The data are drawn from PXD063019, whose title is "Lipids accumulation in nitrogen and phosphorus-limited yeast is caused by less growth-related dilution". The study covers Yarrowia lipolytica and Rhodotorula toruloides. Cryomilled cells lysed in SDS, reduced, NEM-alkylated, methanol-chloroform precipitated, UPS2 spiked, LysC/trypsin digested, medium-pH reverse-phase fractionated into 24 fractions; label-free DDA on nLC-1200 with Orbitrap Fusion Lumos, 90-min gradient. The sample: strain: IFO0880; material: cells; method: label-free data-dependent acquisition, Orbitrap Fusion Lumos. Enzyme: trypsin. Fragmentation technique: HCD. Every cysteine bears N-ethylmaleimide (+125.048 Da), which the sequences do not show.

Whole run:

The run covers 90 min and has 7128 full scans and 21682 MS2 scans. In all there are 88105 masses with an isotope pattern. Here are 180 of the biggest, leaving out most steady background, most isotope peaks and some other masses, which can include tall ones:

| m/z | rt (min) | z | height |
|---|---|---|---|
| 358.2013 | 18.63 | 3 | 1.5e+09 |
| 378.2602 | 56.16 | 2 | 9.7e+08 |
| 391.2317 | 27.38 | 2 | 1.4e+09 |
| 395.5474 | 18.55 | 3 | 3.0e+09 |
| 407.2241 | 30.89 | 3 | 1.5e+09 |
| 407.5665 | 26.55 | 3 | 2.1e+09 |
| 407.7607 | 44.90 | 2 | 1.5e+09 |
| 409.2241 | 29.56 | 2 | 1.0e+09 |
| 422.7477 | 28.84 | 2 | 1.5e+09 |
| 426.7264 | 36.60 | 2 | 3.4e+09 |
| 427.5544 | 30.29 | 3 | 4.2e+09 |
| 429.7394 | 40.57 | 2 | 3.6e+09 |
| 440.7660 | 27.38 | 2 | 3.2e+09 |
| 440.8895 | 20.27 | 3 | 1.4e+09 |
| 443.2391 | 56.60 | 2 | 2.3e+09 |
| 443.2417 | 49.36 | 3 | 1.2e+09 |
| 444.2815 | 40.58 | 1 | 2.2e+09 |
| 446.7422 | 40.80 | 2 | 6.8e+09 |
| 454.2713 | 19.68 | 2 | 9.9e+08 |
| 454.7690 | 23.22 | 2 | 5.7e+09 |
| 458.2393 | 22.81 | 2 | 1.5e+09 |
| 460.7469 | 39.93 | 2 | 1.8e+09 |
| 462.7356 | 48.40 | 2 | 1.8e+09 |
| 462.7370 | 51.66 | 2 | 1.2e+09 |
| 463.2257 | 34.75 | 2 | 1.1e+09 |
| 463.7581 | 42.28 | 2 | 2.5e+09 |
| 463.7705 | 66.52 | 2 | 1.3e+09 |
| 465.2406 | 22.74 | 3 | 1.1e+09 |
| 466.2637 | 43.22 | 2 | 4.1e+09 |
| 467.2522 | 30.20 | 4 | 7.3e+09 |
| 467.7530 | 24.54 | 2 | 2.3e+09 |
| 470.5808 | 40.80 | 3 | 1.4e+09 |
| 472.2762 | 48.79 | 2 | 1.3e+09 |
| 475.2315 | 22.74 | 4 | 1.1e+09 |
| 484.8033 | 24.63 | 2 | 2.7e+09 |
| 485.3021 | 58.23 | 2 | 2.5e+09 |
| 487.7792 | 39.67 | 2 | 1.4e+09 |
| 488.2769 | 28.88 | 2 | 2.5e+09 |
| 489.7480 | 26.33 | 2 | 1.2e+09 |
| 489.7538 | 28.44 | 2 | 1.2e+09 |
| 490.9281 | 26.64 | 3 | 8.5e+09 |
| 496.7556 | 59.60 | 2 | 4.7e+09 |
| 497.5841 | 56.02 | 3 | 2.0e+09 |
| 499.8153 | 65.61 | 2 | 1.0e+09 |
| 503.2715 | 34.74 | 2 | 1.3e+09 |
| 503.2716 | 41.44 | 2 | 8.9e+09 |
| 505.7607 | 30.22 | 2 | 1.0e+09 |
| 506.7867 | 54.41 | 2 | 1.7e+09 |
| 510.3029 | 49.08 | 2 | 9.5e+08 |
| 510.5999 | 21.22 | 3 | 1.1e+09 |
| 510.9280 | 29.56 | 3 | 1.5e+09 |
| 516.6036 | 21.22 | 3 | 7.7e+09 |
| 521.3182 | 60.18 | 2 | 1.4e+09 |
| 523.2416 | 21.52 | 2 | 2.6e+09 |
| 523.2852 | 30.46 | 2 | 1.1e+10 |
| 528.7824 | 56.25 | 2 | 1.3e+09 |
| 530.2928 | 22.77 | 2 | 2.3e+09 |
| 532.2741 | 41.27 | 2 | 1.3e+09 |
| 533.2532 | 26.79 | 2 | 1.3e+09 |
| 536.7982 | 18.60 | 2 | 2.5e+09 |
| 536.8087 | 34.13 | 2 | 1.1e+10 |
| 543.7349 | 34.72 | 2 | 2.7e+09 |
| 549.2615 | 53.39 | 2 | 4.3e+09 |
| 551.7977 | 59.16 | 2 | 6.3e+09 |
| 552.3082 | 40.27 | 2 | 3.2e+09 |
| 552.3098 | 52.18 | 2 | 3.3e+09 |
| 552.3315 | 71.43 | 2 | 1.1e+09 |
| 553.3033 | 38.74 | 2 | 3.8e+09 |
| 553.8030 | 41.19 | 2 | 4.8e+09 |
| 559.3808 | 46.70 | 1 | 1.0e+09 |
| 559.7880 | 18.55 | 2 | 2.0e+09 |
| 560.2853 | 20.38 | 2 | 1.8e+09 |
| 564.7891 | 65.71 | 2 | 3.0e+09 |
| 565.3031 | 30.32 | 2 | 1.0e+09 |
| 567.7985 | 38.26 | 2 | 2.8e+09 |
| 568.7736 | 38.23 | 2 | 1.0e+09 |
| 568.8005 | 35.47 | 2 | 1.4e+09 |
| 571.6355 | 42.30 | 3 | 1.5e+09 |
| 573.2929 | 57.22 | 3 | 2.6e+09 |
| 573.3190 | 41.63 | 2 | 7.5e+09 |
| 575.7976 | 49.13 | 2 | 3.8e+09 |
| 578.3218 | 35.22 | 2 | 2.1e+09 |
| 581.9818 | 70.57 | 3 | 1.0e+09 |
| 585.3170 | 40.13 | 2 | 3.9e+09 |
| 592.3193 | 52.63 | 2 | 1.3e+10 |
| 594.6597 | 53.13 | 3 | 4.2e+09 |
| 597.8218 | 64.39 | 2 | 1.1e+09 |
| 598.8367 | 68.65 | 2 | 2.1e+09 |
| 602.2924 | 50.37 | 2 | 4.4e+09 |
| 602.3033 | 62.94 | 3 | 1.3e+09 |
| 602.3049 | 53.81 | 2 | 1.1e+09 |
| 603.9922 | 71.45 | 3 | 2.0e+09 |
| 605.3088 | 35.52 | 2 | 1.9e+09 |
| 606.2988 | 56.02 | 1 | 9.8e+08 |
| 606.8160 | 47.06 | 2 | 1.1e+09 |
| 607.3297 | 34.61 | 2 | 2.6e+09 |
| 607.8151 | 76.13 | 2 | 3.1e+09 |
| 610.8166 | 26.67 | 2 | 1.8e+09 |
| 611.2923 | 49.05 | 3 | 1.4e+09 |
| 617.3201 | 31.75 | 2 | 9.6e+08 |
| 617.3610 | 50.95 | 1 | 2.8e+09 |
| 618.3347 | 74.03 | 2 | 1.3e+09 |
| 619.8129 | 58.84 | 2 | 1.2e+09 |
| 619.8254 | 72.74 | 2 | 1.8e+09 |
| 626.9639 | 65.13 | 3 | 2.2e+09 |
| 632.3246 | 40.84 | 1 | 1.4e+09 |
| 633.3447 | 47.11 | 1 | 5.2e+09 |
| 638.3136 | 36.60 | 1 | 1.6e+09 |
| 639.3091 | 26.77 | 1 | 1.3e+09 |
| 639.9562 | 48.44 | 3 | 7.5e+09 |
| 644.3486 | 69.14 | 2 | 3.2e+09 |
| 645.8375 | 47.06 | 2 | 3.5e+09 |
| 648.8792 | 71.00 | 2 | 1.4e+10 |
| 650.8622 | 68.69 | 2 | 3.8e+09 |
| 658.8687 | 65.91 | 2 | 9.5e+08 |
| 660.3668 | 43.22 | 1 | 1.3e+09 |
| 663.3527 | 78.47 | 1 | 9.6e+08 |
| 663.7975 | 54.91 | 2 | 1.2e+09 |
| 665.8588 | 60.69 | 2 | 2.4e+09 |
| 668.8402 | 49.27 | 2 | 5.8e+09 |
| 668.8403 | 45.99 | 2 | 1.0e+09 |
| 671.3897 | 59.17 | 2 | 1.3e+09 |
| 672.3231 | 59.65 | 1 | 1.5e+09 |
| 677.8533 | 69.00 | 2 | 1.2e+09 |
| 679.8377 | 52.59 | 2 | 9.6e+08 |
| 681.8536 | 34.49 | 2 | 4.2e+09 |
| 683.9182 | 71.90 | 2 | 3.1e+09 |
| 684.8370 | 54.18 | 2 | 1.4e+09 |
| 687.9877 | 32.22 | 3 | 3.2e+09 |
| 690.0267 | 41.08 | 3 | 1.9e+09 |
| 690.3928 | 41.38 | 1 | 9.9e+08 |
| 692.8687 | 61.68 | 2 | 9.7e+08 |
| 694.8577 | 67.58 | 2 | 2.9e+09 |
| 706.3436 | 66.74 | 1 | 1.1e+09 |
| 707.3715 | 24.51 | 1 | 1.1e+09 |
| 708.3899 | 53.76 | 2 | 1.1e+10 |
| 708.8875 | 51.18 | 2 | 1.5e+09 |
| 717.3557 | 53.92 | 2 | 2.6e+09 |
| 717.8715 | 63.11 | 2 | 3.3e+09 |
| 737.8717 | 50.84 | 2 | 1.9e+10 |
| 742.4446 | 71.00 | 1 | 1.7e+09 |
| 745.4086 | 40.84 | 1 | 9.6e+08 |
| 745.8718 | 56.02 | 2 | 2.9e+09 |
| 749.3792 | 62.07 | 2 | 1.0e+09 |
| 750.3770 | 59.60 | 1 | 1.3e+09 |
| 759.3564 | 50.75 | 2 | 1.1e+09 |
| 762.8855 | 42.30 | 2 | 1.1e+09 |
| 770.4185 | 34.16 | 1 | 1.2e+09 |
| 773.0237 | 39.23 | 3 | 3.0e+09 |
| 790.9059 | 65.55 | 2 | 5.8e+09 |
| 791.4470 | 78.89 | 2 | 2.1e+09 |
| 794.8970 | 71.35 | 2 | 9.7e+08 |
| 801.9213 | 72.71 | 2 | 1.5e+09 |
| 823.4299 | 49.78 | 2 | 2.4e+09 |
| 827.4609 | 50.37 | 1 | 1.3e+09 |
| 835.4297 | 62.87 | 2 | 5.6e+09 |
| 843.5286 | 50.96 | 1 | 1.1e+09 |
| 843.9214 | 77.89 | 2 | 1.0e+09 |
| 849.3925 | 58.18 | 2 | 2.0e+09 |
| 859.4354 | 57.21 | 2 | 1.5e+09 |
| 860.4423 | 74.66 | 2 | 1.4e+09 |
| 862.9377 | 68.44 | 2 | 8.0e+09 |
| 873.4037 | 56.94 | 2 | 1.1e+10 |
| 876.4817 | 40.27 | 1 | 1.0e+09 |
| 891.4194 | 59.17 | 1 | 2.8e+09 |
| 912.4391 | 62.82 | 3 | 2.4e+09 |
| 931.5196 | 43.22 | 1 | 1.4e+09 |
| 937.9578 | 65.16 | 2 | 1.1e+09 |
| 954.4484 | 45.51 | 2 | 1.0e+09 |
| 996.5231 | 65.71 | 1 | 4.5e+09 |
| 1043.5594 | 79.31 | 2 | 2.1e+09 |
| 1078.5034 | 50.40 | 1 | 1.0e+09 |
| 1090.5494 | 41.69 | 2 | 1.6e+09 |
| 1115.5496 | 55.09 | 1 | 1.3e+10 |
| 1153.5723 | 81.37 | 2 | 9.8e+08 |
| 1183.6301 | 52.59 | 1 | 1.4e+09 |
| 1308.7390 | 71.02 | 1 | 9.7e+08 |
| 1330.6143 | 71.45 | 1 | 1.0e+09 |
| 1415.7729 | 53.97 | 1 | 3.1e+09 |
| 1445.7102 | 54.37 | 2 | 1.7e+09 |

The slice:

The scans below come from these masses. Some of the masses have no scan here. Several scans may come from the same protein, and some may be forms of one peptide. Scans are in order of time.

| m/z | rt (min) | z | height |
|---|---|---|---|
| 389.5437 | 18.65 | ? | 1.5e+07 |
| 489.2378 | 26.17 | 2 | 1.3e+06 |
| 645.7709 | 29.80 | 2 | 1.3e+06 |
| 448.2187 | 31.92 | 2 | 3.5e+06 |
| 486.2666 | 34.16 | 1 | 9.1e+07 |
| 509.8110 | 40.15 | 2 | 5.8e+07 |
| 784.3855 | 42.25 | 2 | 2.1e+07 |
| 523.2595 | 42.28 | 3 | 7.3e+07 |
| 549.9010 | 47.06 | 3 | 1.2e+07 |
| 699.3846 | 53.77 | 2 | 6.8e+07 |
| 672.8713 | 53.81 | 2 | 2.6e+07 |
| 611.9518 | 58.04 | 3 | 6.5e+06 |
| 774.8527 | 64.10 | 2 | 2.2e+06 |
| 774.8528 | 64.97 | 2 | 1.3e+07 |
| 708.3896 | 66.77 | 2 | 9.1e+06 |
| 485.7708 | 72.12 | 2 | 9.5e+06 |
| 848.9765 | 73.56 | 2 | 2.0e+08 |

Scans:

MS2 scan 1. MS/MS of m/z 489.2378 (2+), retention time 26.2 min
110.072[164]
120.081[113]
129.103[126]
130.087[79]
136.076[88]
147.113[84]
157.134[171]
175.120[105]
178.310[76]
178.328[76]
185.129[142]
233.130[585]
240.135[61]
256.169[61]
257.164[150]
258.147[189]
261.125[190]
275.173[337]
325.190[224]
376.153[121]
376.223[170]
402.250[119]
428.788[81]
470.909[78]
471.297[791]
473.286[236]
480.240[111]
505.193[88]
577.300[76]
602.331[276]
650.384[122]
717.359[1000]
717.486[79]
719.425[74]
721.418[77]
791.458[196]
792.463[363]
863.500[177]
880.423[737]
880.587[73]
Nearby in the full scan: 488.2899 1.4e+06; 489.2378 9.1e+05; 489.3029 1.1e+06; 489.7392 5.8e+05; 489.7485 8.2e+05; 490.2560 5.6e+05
Top candidate: PYDEAGGLR
ID confidence: firm, 99%
Explained peaks: {"717.36": "y7", "880.42": "y8", "233.13": "a2", "602.33": "y6", "473.29": "y5", "261.13": "b2", "376.15": "b3", "402.25": "y4", "480.24": "precursor-H2O^2+", "175.12": "y1", "136.08": "imm. Y", "505.19": "b4"}

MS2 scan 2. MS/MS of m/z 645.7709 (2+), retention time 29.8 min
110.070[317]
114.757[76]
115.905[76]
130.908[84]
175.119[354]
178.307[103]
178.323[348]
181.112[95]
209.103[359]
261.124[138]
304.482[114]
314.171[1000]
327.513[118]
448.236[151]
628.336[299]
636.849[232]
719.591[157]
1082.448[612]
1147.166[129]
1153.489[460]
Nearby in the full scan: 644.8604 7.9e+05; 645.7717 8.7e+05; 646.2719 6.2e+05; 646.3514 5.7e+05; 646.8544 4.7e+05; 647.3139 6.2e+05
Top candidate: HACYQDMAAR
ID confidence: good, 90%
Explained peaks: {"1082.45": "y8", "1153.49": "y9", "209.10": "b2", "175.12": "y1", "110.07": "imm. H", "448.24": "y4", "181.11": "a2"}

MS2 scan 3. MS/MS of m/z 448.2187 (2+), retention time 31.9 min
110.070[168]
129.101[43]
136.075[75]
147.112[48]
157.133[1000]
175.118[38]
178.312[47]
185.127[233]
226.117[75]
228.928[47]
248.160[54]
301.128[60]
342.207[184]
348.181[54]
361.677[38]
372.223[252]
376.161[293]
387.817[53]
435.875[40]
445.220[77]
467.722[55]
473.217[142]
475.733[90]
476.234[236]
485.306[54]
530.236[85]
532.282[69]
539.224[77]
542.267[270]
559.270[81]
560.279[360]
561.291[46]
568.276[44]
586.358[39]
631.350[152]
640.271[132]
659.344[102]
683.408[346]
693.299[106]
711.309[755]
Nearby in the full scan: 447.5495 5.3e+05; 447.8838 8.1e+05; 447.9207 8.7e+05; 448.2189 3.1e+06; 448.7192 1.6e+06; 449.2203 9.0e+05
Top candidate: AIATYHGY
ID confidence: firm, 98%
Explained peaks: {"157.13": "a2", "711.31": "y6", "376.16": "y3", "185.13": "b2", "110.07": "imm. H", "473.22": "ATYH internal", "640.27": "y5", "693.30": "y6-H2O", "539.22": "y4", "136.08": "imm. Y", "301.13": "YH internal"}

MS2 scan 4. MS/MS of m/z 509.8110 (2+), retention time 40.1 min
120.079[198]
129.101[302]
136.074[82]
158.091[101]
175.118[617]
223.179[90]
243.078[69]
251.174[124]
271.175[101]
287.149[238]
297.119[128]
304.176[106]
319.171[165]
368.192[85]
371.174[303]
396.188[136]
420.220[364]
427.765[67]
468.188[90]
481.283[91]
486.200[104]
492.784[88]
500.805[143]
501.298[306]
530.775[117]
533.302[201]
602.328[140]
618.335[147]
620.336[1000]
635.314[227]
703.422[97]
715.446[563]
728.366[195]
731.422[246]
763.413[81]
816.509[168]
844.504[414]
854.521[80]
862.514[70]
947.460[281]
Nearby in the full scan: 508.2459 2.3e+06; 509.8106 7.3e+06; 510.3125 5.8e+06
Top candidate: FRSVQILR
ID confidence: fair, 65%
Other possibilities: none of these, speculative, 35%
Explained peaks: {"175.12": "y1", "715.45": "y6", "844.50": "b7", "501.30": "precursor-NH3^2+", "731.42": "b6", "287.15": "b2-NH3", "120.08": "imm. F", "816.51": "a7", "618.34": "b5", "500.81": "precursor-H2O^2+", "304.18": "b2", "271.18": "y2-NH3", "158.09": "y1-NH3", "703.42": "a6", "854.52": "y7-NH3", "427.77": "y7-NH3^2+"}

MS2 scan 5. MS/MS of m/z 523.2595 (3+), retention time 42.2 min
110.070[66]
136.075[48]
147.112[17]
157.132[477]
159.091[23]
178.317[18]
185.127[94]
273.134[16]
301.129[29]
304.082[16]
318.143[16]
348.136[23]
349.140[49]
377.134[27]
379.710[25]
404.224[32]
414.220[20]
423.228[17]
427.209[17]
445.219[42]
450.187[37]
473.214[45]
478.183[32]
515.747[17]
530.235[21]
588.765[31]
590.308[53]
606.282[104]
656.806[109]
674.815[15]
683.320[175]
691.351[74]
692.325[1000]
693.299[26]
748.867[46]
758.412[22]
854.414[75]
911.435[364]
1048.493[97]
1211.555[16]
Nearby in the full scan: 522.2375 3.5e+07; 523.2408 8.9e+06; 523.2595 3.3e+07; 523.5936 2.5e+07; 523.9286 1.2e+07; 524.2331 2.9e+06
Compared with scan 3, this peptide measures about 672.33 Da heavier. The peaks in common include that scan's b2. Moved by the same mass: scan 3's y3 to 1048.49 (y8 here), y4 to 1211.56 (y9 here).
Top candidate: AIATYHGYTWQTR
ID confidence: firm, 99%
Explained peaks: {"692.33": "y11^2+", "157.13": "a2", "911.44": "y7", "683.32": "y11-H2O^2+", "656.81": "y10^2+", "606.28": "y9^2+", "1048.49": "y8", "185.13": "b2", "854.41": "y6", "691.35": "y5", "110.07": "imm. H", "590.31": "y4", "136.08": "imm. Y", "748.87": "y12^2+", "473.21": "ATYH internal", "404.22": "y3", "301.13": "YH internal", "159.09": "imm. W", "515.75": "y8-H2O^2+", "273.13": "YH-CO internal", "1211.56": "y9"}

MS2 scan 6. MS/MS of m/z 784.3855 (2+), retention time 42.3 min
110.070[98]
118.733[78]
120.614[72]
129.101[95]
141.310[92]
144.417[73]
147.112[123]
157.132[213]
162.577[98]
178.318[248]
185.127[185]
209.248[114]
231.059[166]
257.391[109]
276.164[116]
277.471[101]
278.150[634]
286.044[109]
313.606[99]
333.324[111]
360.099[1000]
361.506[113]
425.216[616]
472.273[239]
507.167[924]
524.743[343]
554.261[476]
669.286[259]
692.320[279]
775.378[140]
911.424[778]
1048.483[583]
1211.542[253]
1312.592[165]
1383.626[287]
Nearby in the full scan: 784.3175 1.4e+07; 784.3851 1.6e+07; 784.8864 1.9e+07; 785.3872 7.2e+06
Same neutral mass as scan 5, in a different charge state and at about the same time. The peaks in common include that scan's b2, y7, y8, y9 and y11^2+.
Top candidate: AIATYHGYTWQTR
ID confidence: firm, 99%
Explained peaks: {"911.42": "y7", "1048.48": "y8", "524.74": "y8^2+", "1383.63": "y11", "692.32": "y11^2+", "1211.54": "y9", "157.13": "a2", "185.13": "b2", "1312.59": "y10", "775.38": "precursor-H2O^2+", "276.16": "y2", "110.07": "imm. H"}

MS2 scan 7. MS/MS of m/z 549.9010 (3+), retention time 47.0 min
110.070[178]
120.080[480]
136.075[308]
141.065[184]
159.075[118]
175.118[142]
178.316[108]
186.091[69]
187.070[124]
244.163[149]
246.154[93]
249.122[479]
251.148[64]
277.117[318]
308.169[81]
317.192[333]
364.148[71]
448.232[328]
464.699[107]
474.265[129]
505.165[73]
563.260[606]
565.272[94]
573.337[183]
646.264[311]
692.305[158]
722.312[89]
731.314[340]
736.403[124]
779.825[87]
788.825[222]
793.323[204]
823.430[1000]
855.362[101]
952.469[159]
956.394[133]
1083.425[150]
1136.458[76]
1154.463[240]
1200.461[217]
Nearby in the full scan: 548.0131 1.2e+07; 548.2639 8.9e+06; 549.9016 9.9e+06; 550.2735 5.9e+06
Top candidate: ADAVHACYQ[Deamidated]DMAAR
ID confidence: firm, 99%
Explained peaks: {"563.26": "y5", "731.31": "y12^2+", "317.19": "y3", "448.23": "y4", "646.26": "y10^2+", "136.08": "imm. Y", "1154.46": "y9", "788.83": "y13^2+", "1200.46": "b10", "793.32": "b7", "110.07": "imm. H", "692.31": "y6", "1083.43": "y8", "175.12": "y1", "956.39": "b8", "187.07": "b2", "159.08": "a2", "855.36": "y7", "565.27": "b6", "246.15": "y2", "722.31": "y12-H2O^2+", "779.83": "y13-H2O^2+", "308.17": "AVH internal", "1136.46": "y9-H2O"}

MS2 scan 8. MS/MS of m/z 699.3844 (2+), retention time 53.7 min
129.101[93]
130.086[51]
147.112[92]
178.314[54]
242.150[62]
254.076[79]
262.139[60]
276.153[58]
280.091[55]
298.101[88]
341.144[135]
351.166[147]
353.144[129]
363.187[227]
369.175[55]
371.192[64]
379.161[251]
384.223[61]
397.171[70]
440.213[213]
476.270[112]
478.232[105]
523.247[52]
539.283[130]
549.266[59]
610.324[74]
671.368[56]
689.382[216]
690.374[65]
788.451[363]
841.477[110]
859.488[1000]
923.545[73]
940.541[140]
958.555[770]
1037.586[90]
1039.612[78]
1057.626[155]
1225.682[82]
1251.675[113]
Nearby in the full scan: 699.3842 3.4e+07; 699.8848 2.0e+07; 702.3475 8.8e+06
Top candidate: ATGE[Dehydrated]VVAVNVISEK
ID confidence: tentative, 60%
Other possibilities: AT[Dehydrated]GEVVAVNVISEK, speculative, 25%
These differ only in where the modification sits.
Explained peaks under the best match: {"859.49": "y8", "958.56": "y9", "788.45": "y7", "363.19": "y3", "689.38": "y6", "440.21": "b5", "1057.63": "y10", "940.54": "y9-H2O", "341.14": "b4", "539.28": "b6", "476.27": "y4", "841.48": "y8-H2O", "129.10": "y1-H2O", "147.11": "y1", "1225.68": "y12", "1039.61": "y10-H2O", "610.32": "b7", "690.37": "precursor-H2O^2+", "384.22": "VAVN internal", "276.15": "y2", "671.37": "y6-H2O", "369.18": "TGE[Dehydrated]V internal", "130.09": "y1-NH3"}

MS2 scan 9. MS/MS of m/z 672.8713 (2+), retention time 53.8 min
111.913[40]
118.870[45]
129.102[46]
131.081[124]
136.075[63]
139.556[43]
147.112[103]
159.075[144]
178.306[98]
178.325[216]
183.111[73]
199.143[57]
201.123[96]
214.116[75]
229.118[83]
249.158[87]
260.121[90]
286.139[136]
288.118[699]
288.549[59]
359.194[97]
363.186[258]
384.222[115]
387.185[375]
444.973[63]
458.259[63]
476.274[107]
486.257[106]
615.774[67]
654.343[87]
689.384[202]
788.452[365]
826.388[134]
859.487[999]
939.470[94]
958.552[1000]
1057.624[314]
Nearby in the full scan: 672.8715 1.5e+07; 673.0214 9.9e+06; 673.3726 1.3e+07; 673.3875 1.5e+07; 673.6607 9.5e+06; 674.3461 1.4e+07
Top candidate: TGEVVAVNVISEK
ID confidence: firm, 99%
Explained peaks: {"958.55": "y9", "859.49": "y8", "288.12": "b3", "387.19": "b4", "788.45": "y7", "1057.62": "y10", "363.19": "y3", "689.38": "y6", "159.08": "b2", "286.14": "GEV internal", "131.08": "a2", "384.22": "VAVN internal", "476.27": "y4", "486.26": "b5", "147.11": "y1", "359.19": "a4", "201.12": "IS internal", "260.12": "a3", "229.12": "EV internal", "214.12": "VN internal", "183.11": "IS-H2O internal", "458.26": "y4-H2O", "199.14": "VV internal", "129.10": "y1-H2O"}

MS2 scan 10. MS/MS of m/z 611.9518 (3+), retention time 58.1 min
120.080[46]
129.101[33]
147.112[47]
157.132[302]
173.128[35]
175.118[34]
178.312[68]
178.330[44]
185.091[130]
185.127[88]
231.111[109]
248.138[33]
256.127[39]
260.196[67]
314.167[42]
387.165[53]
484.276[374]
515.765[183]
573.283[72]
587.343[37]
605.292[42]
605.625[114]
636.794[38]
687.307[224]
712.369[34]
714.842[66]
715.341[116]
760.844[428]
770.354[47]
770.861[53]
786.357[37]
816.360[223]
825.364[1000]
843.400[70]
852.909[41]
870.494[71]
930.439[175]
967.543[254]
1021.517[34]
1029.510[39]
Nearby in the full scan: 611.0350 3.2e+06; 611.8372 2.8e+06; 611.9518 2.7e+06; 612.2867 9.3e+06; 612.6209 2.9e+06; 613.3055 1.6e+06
Top candidate: AIEFCDGVVEGERER
ID confidence: good, 90%
Explained peaks: {"825.36": "y13^2+", "760.84": "y12^2+", "157.13": "a2", "687.31": "y11^2+", "816.36": "y13-H2O^2+", "515.77": "y9^2+", "185.13": "b2", "573.28": "y10^2+", "120.08": "imm. F", "314.17": "b3", "175.12": "y1"}

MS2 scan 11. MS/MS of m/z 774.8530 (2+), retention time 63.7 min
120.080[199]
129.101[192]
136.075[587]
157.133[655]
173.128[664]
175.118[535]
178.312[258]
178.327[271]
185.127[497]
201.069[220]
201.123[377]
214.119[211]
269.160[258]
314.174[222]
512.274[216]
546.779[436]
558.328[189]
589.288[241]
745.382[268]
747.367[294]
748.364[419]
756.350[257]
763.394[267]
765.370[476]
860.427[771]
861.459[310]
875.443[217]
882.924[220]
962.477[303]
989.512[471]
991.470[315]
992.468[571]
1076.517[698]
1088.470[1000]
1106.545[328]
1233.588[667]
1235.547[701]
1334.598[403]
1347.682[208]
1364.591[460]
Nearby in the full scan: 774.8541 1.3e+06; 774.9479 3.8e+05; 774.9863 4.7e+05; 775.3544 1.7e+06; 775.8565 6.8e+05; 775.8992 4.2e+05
Relative to scan 10, the neutral mass is about 285.14 Da lighter. Recurring here: scan 10's b2, b3 and y1.
Top candidate: AIEFCDGVVEGER
ID confidence: firm, 99%
Explained peaks: {"1088.47": "y9", "860.43": "y8", "1235.55": "y10", "157.13": "a2", "175.12": "y1", "185.13": "b2", "1364.59": "y11", "745.38": "y7", "589.29": "y5", "314.17": "b3", "120.08": "imm. F"}

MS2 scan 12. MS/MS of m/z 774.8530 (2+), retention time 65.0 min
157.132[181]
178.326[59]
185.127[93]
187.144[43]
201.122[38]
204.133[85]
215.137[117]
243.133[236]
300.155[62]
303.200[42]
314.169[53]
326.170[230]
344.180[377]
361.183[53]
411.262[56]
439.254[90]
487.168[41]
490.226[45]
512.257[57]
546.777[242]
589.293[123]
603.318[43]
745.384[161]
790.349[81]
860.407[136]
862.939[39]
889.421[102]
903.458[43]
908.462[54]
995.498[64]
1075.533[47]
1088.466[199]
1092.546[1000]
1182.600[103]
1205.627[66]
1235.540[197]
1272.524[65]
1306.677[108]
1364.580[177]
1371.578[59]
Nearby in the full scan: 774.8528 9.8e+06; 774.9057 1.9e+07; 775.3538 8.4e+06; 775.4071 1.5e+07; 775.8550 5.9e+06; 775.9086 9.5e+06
Same precursor as scan 11. Recurring here: scan 11's b2, b3, y5, y7, y9, y10 and y11.
Top candidate: AIEFCDGVVEGER
ID confidence: firm, 99%
Explained peaks: {"1088.47": "y9", "1235.54": "y10", "157.13": "a2", "1364.58": "y11", "745.38": "y7", "860.41": "y8", "589.29": "y5", "185.13": "b2", "314.17": "b3", "361.18": "y3", "490.23": "y4"}
Apparently also in the isolation window: LETLPSYQQWVGK/2 at m/z 774.91, with y2 204.13, b2 243.13, y3 303.20, b3 344.18, y7 908.46, y8 995.50, y9 1092.55, y10 1205.63, y11 1306.68

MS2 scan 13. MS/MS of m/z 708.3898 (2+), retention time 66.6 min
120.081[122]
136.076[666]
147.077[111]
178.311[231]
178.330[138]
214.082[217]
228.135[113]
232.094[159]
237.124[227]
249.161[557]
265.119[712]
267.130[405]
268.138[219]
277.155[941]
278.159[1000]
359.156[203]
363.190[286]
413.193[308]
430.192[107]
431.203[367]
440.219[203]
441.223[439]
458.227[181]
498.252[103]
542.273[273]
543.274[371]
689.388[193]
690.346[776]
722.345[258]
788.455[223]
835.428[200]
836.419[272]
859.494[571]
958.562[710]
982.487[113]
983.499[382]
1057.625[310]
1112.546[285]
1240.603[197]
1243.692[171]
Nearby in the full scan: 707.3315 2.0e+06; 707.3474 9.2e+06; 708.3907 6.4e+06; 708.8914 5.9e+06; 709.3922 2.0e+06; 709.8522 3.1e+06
Compared with scan 9, this peptide measures about 71.04 Da heavier. The peaks in common include that scan's y3, y6, y7, y8, y9 and y10. Shifted by that mass: that scan's b3 to 359.16 (b4 here), b4 to 458.23 (b5 here).
Top candidate: ATGEVVAVNVISEK
ID confidence: firm, 99%
Explained peaks: {"958.56": "y9", "859.49": "y8", "1057.63": "y10", "363.19": "y3", "788.46": "y7", "440.22": "b5-H2O", "359.16": "b4", "689.39": "y6", "458.23": "b5", "1243.69": "y12"}

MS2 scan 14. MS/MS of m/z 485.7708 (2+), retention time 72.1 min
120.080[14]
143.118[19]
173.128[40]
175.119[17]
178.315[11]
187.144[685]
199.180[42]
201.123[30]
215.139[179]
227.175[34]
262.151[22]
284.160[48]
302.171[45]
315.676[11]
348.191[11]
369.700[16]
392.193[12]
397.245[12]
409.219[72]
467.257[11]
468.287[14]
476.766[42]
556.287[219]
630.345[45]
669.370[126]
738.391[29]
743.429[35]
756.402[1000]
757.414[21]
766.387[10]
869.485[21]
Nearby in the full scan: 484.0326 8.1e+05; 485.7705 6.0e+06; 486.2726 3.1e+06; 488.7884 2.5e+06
Top candidate: TLSLFFSR
ID confidence: firm, 99%
Explained peaks: {"756.40": "y6", "187.14": "a2", "556.29": "y4", "215.14": "b2", "669.37": "y5", "409.22": "y3", "284.16": "b3-H2O", "302.17": "b3", "476.77": "precursor-H2O^2+", "173.13": "LS-CO internal", "201.12": "LS internal", "738.39": "y6-H2O", "262.15": "y2", "869.49": "y7", "175.12": "y1", "369.70": "y6-H2O^2+", "120.08": "imm. F", "392.19": "y3-NH3", "397.25": "b4-H2O", "348.19": "SLF internal"}

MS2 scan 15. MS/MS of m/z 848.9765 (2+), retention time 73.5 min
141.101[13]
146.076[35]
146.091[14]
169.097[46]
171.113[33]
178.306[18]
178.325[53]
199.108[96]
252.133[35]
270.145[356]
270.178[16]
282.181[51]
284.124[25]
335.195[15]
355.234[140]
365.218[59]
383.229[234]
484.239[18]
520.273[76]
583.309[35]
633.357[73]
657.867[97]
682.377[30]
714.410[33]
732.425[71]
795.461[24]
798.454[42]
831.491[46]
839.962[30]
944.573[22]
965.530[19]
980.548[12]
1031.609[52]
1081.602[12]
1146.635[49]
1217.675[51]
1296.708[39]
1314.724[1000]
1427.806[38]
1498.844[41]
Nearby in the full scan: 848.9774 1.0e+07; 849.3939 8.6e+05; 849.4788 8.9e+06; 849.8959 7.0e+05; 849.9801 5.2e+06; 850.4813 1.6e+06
Top candidate: TPALPADSLVVLGQTSK
ID confidence: firm, 99%
Explained peaks: {"1314.72": "y13", "270.15": "b3", "383.23": "b4", "355.23": "a4", "657.87": "y13^2+", "199.11": "b2", "520.27": "y5", "633.36": "y6", "732.43": "y7", "365.22": "b4-H2O", "1031.61": "y10", "282.18": "PAL internal", "1217.68": "y12", "1146.64": "y11", "169.10": "PA internal", "831.49": "y8", "798.45": "y16^2+", "1498.84": "y15", "1296.71": "y13-H2O", "1427.81": "y14", "252.13": "b3-H2O", "583.31": "PADSLV internal", "171.11": "a2", "714.41": "y14^2+", "284.12": "PAD internal", "944.57": "y9", "965.53": "b10", "484.24": "PADSL internal", "335.20": "y3", "141.10": "PA-CO internal"}

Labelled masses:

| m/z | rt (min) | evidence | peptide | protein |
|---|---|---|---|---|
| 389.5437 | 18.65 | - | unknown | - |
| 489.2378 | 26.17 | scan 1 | PYDEAGGLR | BY PROTMAP: gi|472583503|gb|EMS21136.1| protein of RNA polymerase III Rpc4 family [Rhodosporidium toruloides NP11] gi|647396866|emb|CDR39503.1| RHTO0S04e05820g1_1 [Rhodosporidium toruloides] (A0A0K3C6W0) |
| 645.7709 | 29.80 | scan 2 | HACYQDMAAR | 60S ribosomal protein L20 (A0A061BNJ5) |
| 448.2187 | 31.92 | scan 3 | AIATYHGY | BY PROTMAP: gi|342319977|gb|EGU11922.1| putative Telomere maintenance protein [Rhodotorula glutinis ATCC 204091] (A0A0K3CJQ7) |
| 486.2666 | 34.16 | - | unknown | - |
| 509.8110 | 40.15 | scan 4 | FRSVQILR (uncertain) | 60S ribosomal protein L20 (A0A061BNJ5), if the peptide is right |
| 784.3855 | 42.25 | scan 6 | AIATYHGYTWQTR | BY PROTMAP: gi|342319977|gb|EGU11922.1| putative Telomere maintenance protein [Rhodotorula glutinis ATCC 204091] (A0A0K3CJQ7) |
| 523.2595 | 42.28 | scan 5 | AIATYHGYTWQTR | BY PROTMAP: gi|342319977|gb|EGU11922.1| putative Telomere maintenance protein [Rhodotorula glutinis ATCC 204091] (A0A0K3CJQ7) |
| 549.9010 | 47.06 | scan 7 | ADAVHACYQ[Deamidated]DMAAR | 60S ribosomal protein L20 (A0A061BNJ5) |
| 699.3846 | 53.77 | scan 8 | ATGE[Dehydrated]VVAVNVISEK (site uncertain) | 60S ribosomal protein L20 (A0A061BNJ5) |
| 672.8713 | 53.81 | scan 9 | TGEVVAVNVISEK | 60S ribosomal protein L20 (A0A061BNJ5) |
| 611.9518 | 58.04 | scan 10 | AIEFCDGVVEGERER | Caffeine-induced death protein 2-domain containing protein (A0A2S9ZWH2) |
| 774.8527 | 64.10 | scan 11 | AIEFCDGVVEGER | Caffeine-induced death protein 2-domain containing protein (A0A2S9ZWH2) |
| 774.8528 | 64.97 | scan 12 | AIEFCDGVVEGER | Caffeine-induced death protein 2-domain containing protein (A0A2S9ZWH2) |
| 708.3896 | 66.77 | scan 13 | ATGEVVAVNVISEK | 60S ribosomal protein L20 (A0A061BNJ5) |
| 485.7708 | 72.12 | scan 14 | TLSLFFSR | Caffeine-induced death protein 2-domain containing protein (A0A2S9ZWH2) |
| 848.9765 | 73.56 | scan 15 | TPALPADSLVVLGQTSK | BY PROTMAP: gi|472583503|gb|EMS21136.1| protein of RNA polymerase III Rpc4 family [Rhodosporidium toruloides NP11] gi|647396866|emb|CDR39503.1| RHTO0S04e05820g1_1 [Rhodosporidium toruloides] (A0A0K3C6W0) |

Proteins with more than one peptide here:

- Scans 1 and 15: 2 peptides of BY PROTMAP: gi|472583503|gb|EMS21136.1| protein of RNA polymerase III Rpc4 family [Rhodosporidium toruloides NP11] gi|647396866|emb|CDR39503.1| RHTO0S04e05820g1_1 [Rhodosporidium toruloides] (FGENESH: predicted gene_1.243, A0A0K3C6W0). These scans cover residues 254-262 and 548-564 of its 610 residues.
- Scans 2, 7, 8, 9 and 13: 4 peptides of 60S ribosomal protein L20 (FGENESH: predicted gene_13.173, A0A061BNJ5). These scans cover residues 54-67 and 100-113 of its 172 residues. Scan 4 may belong here too.
- Scans 3, 5 and 6: 2 peptides of BY PROTMAP: gi|342319977|gb|EGU11922.1| putative Telomere maintenance protein [Rhodotorula glutinis ATCC 204091] (FGENESH: predicted gene_9.99, A0A0K3CJQ7). These scans cover residues 117-129 of its 1050 residues.
- Scans 10, 11, 12 and 14: 3 peptides of Caffeine-induced death protein 2-domain containing protein (AAT19DRAFT_11760, A0A2S9ZWH2). These scans cover residues 106-120 and 171-178 of its 222 residues.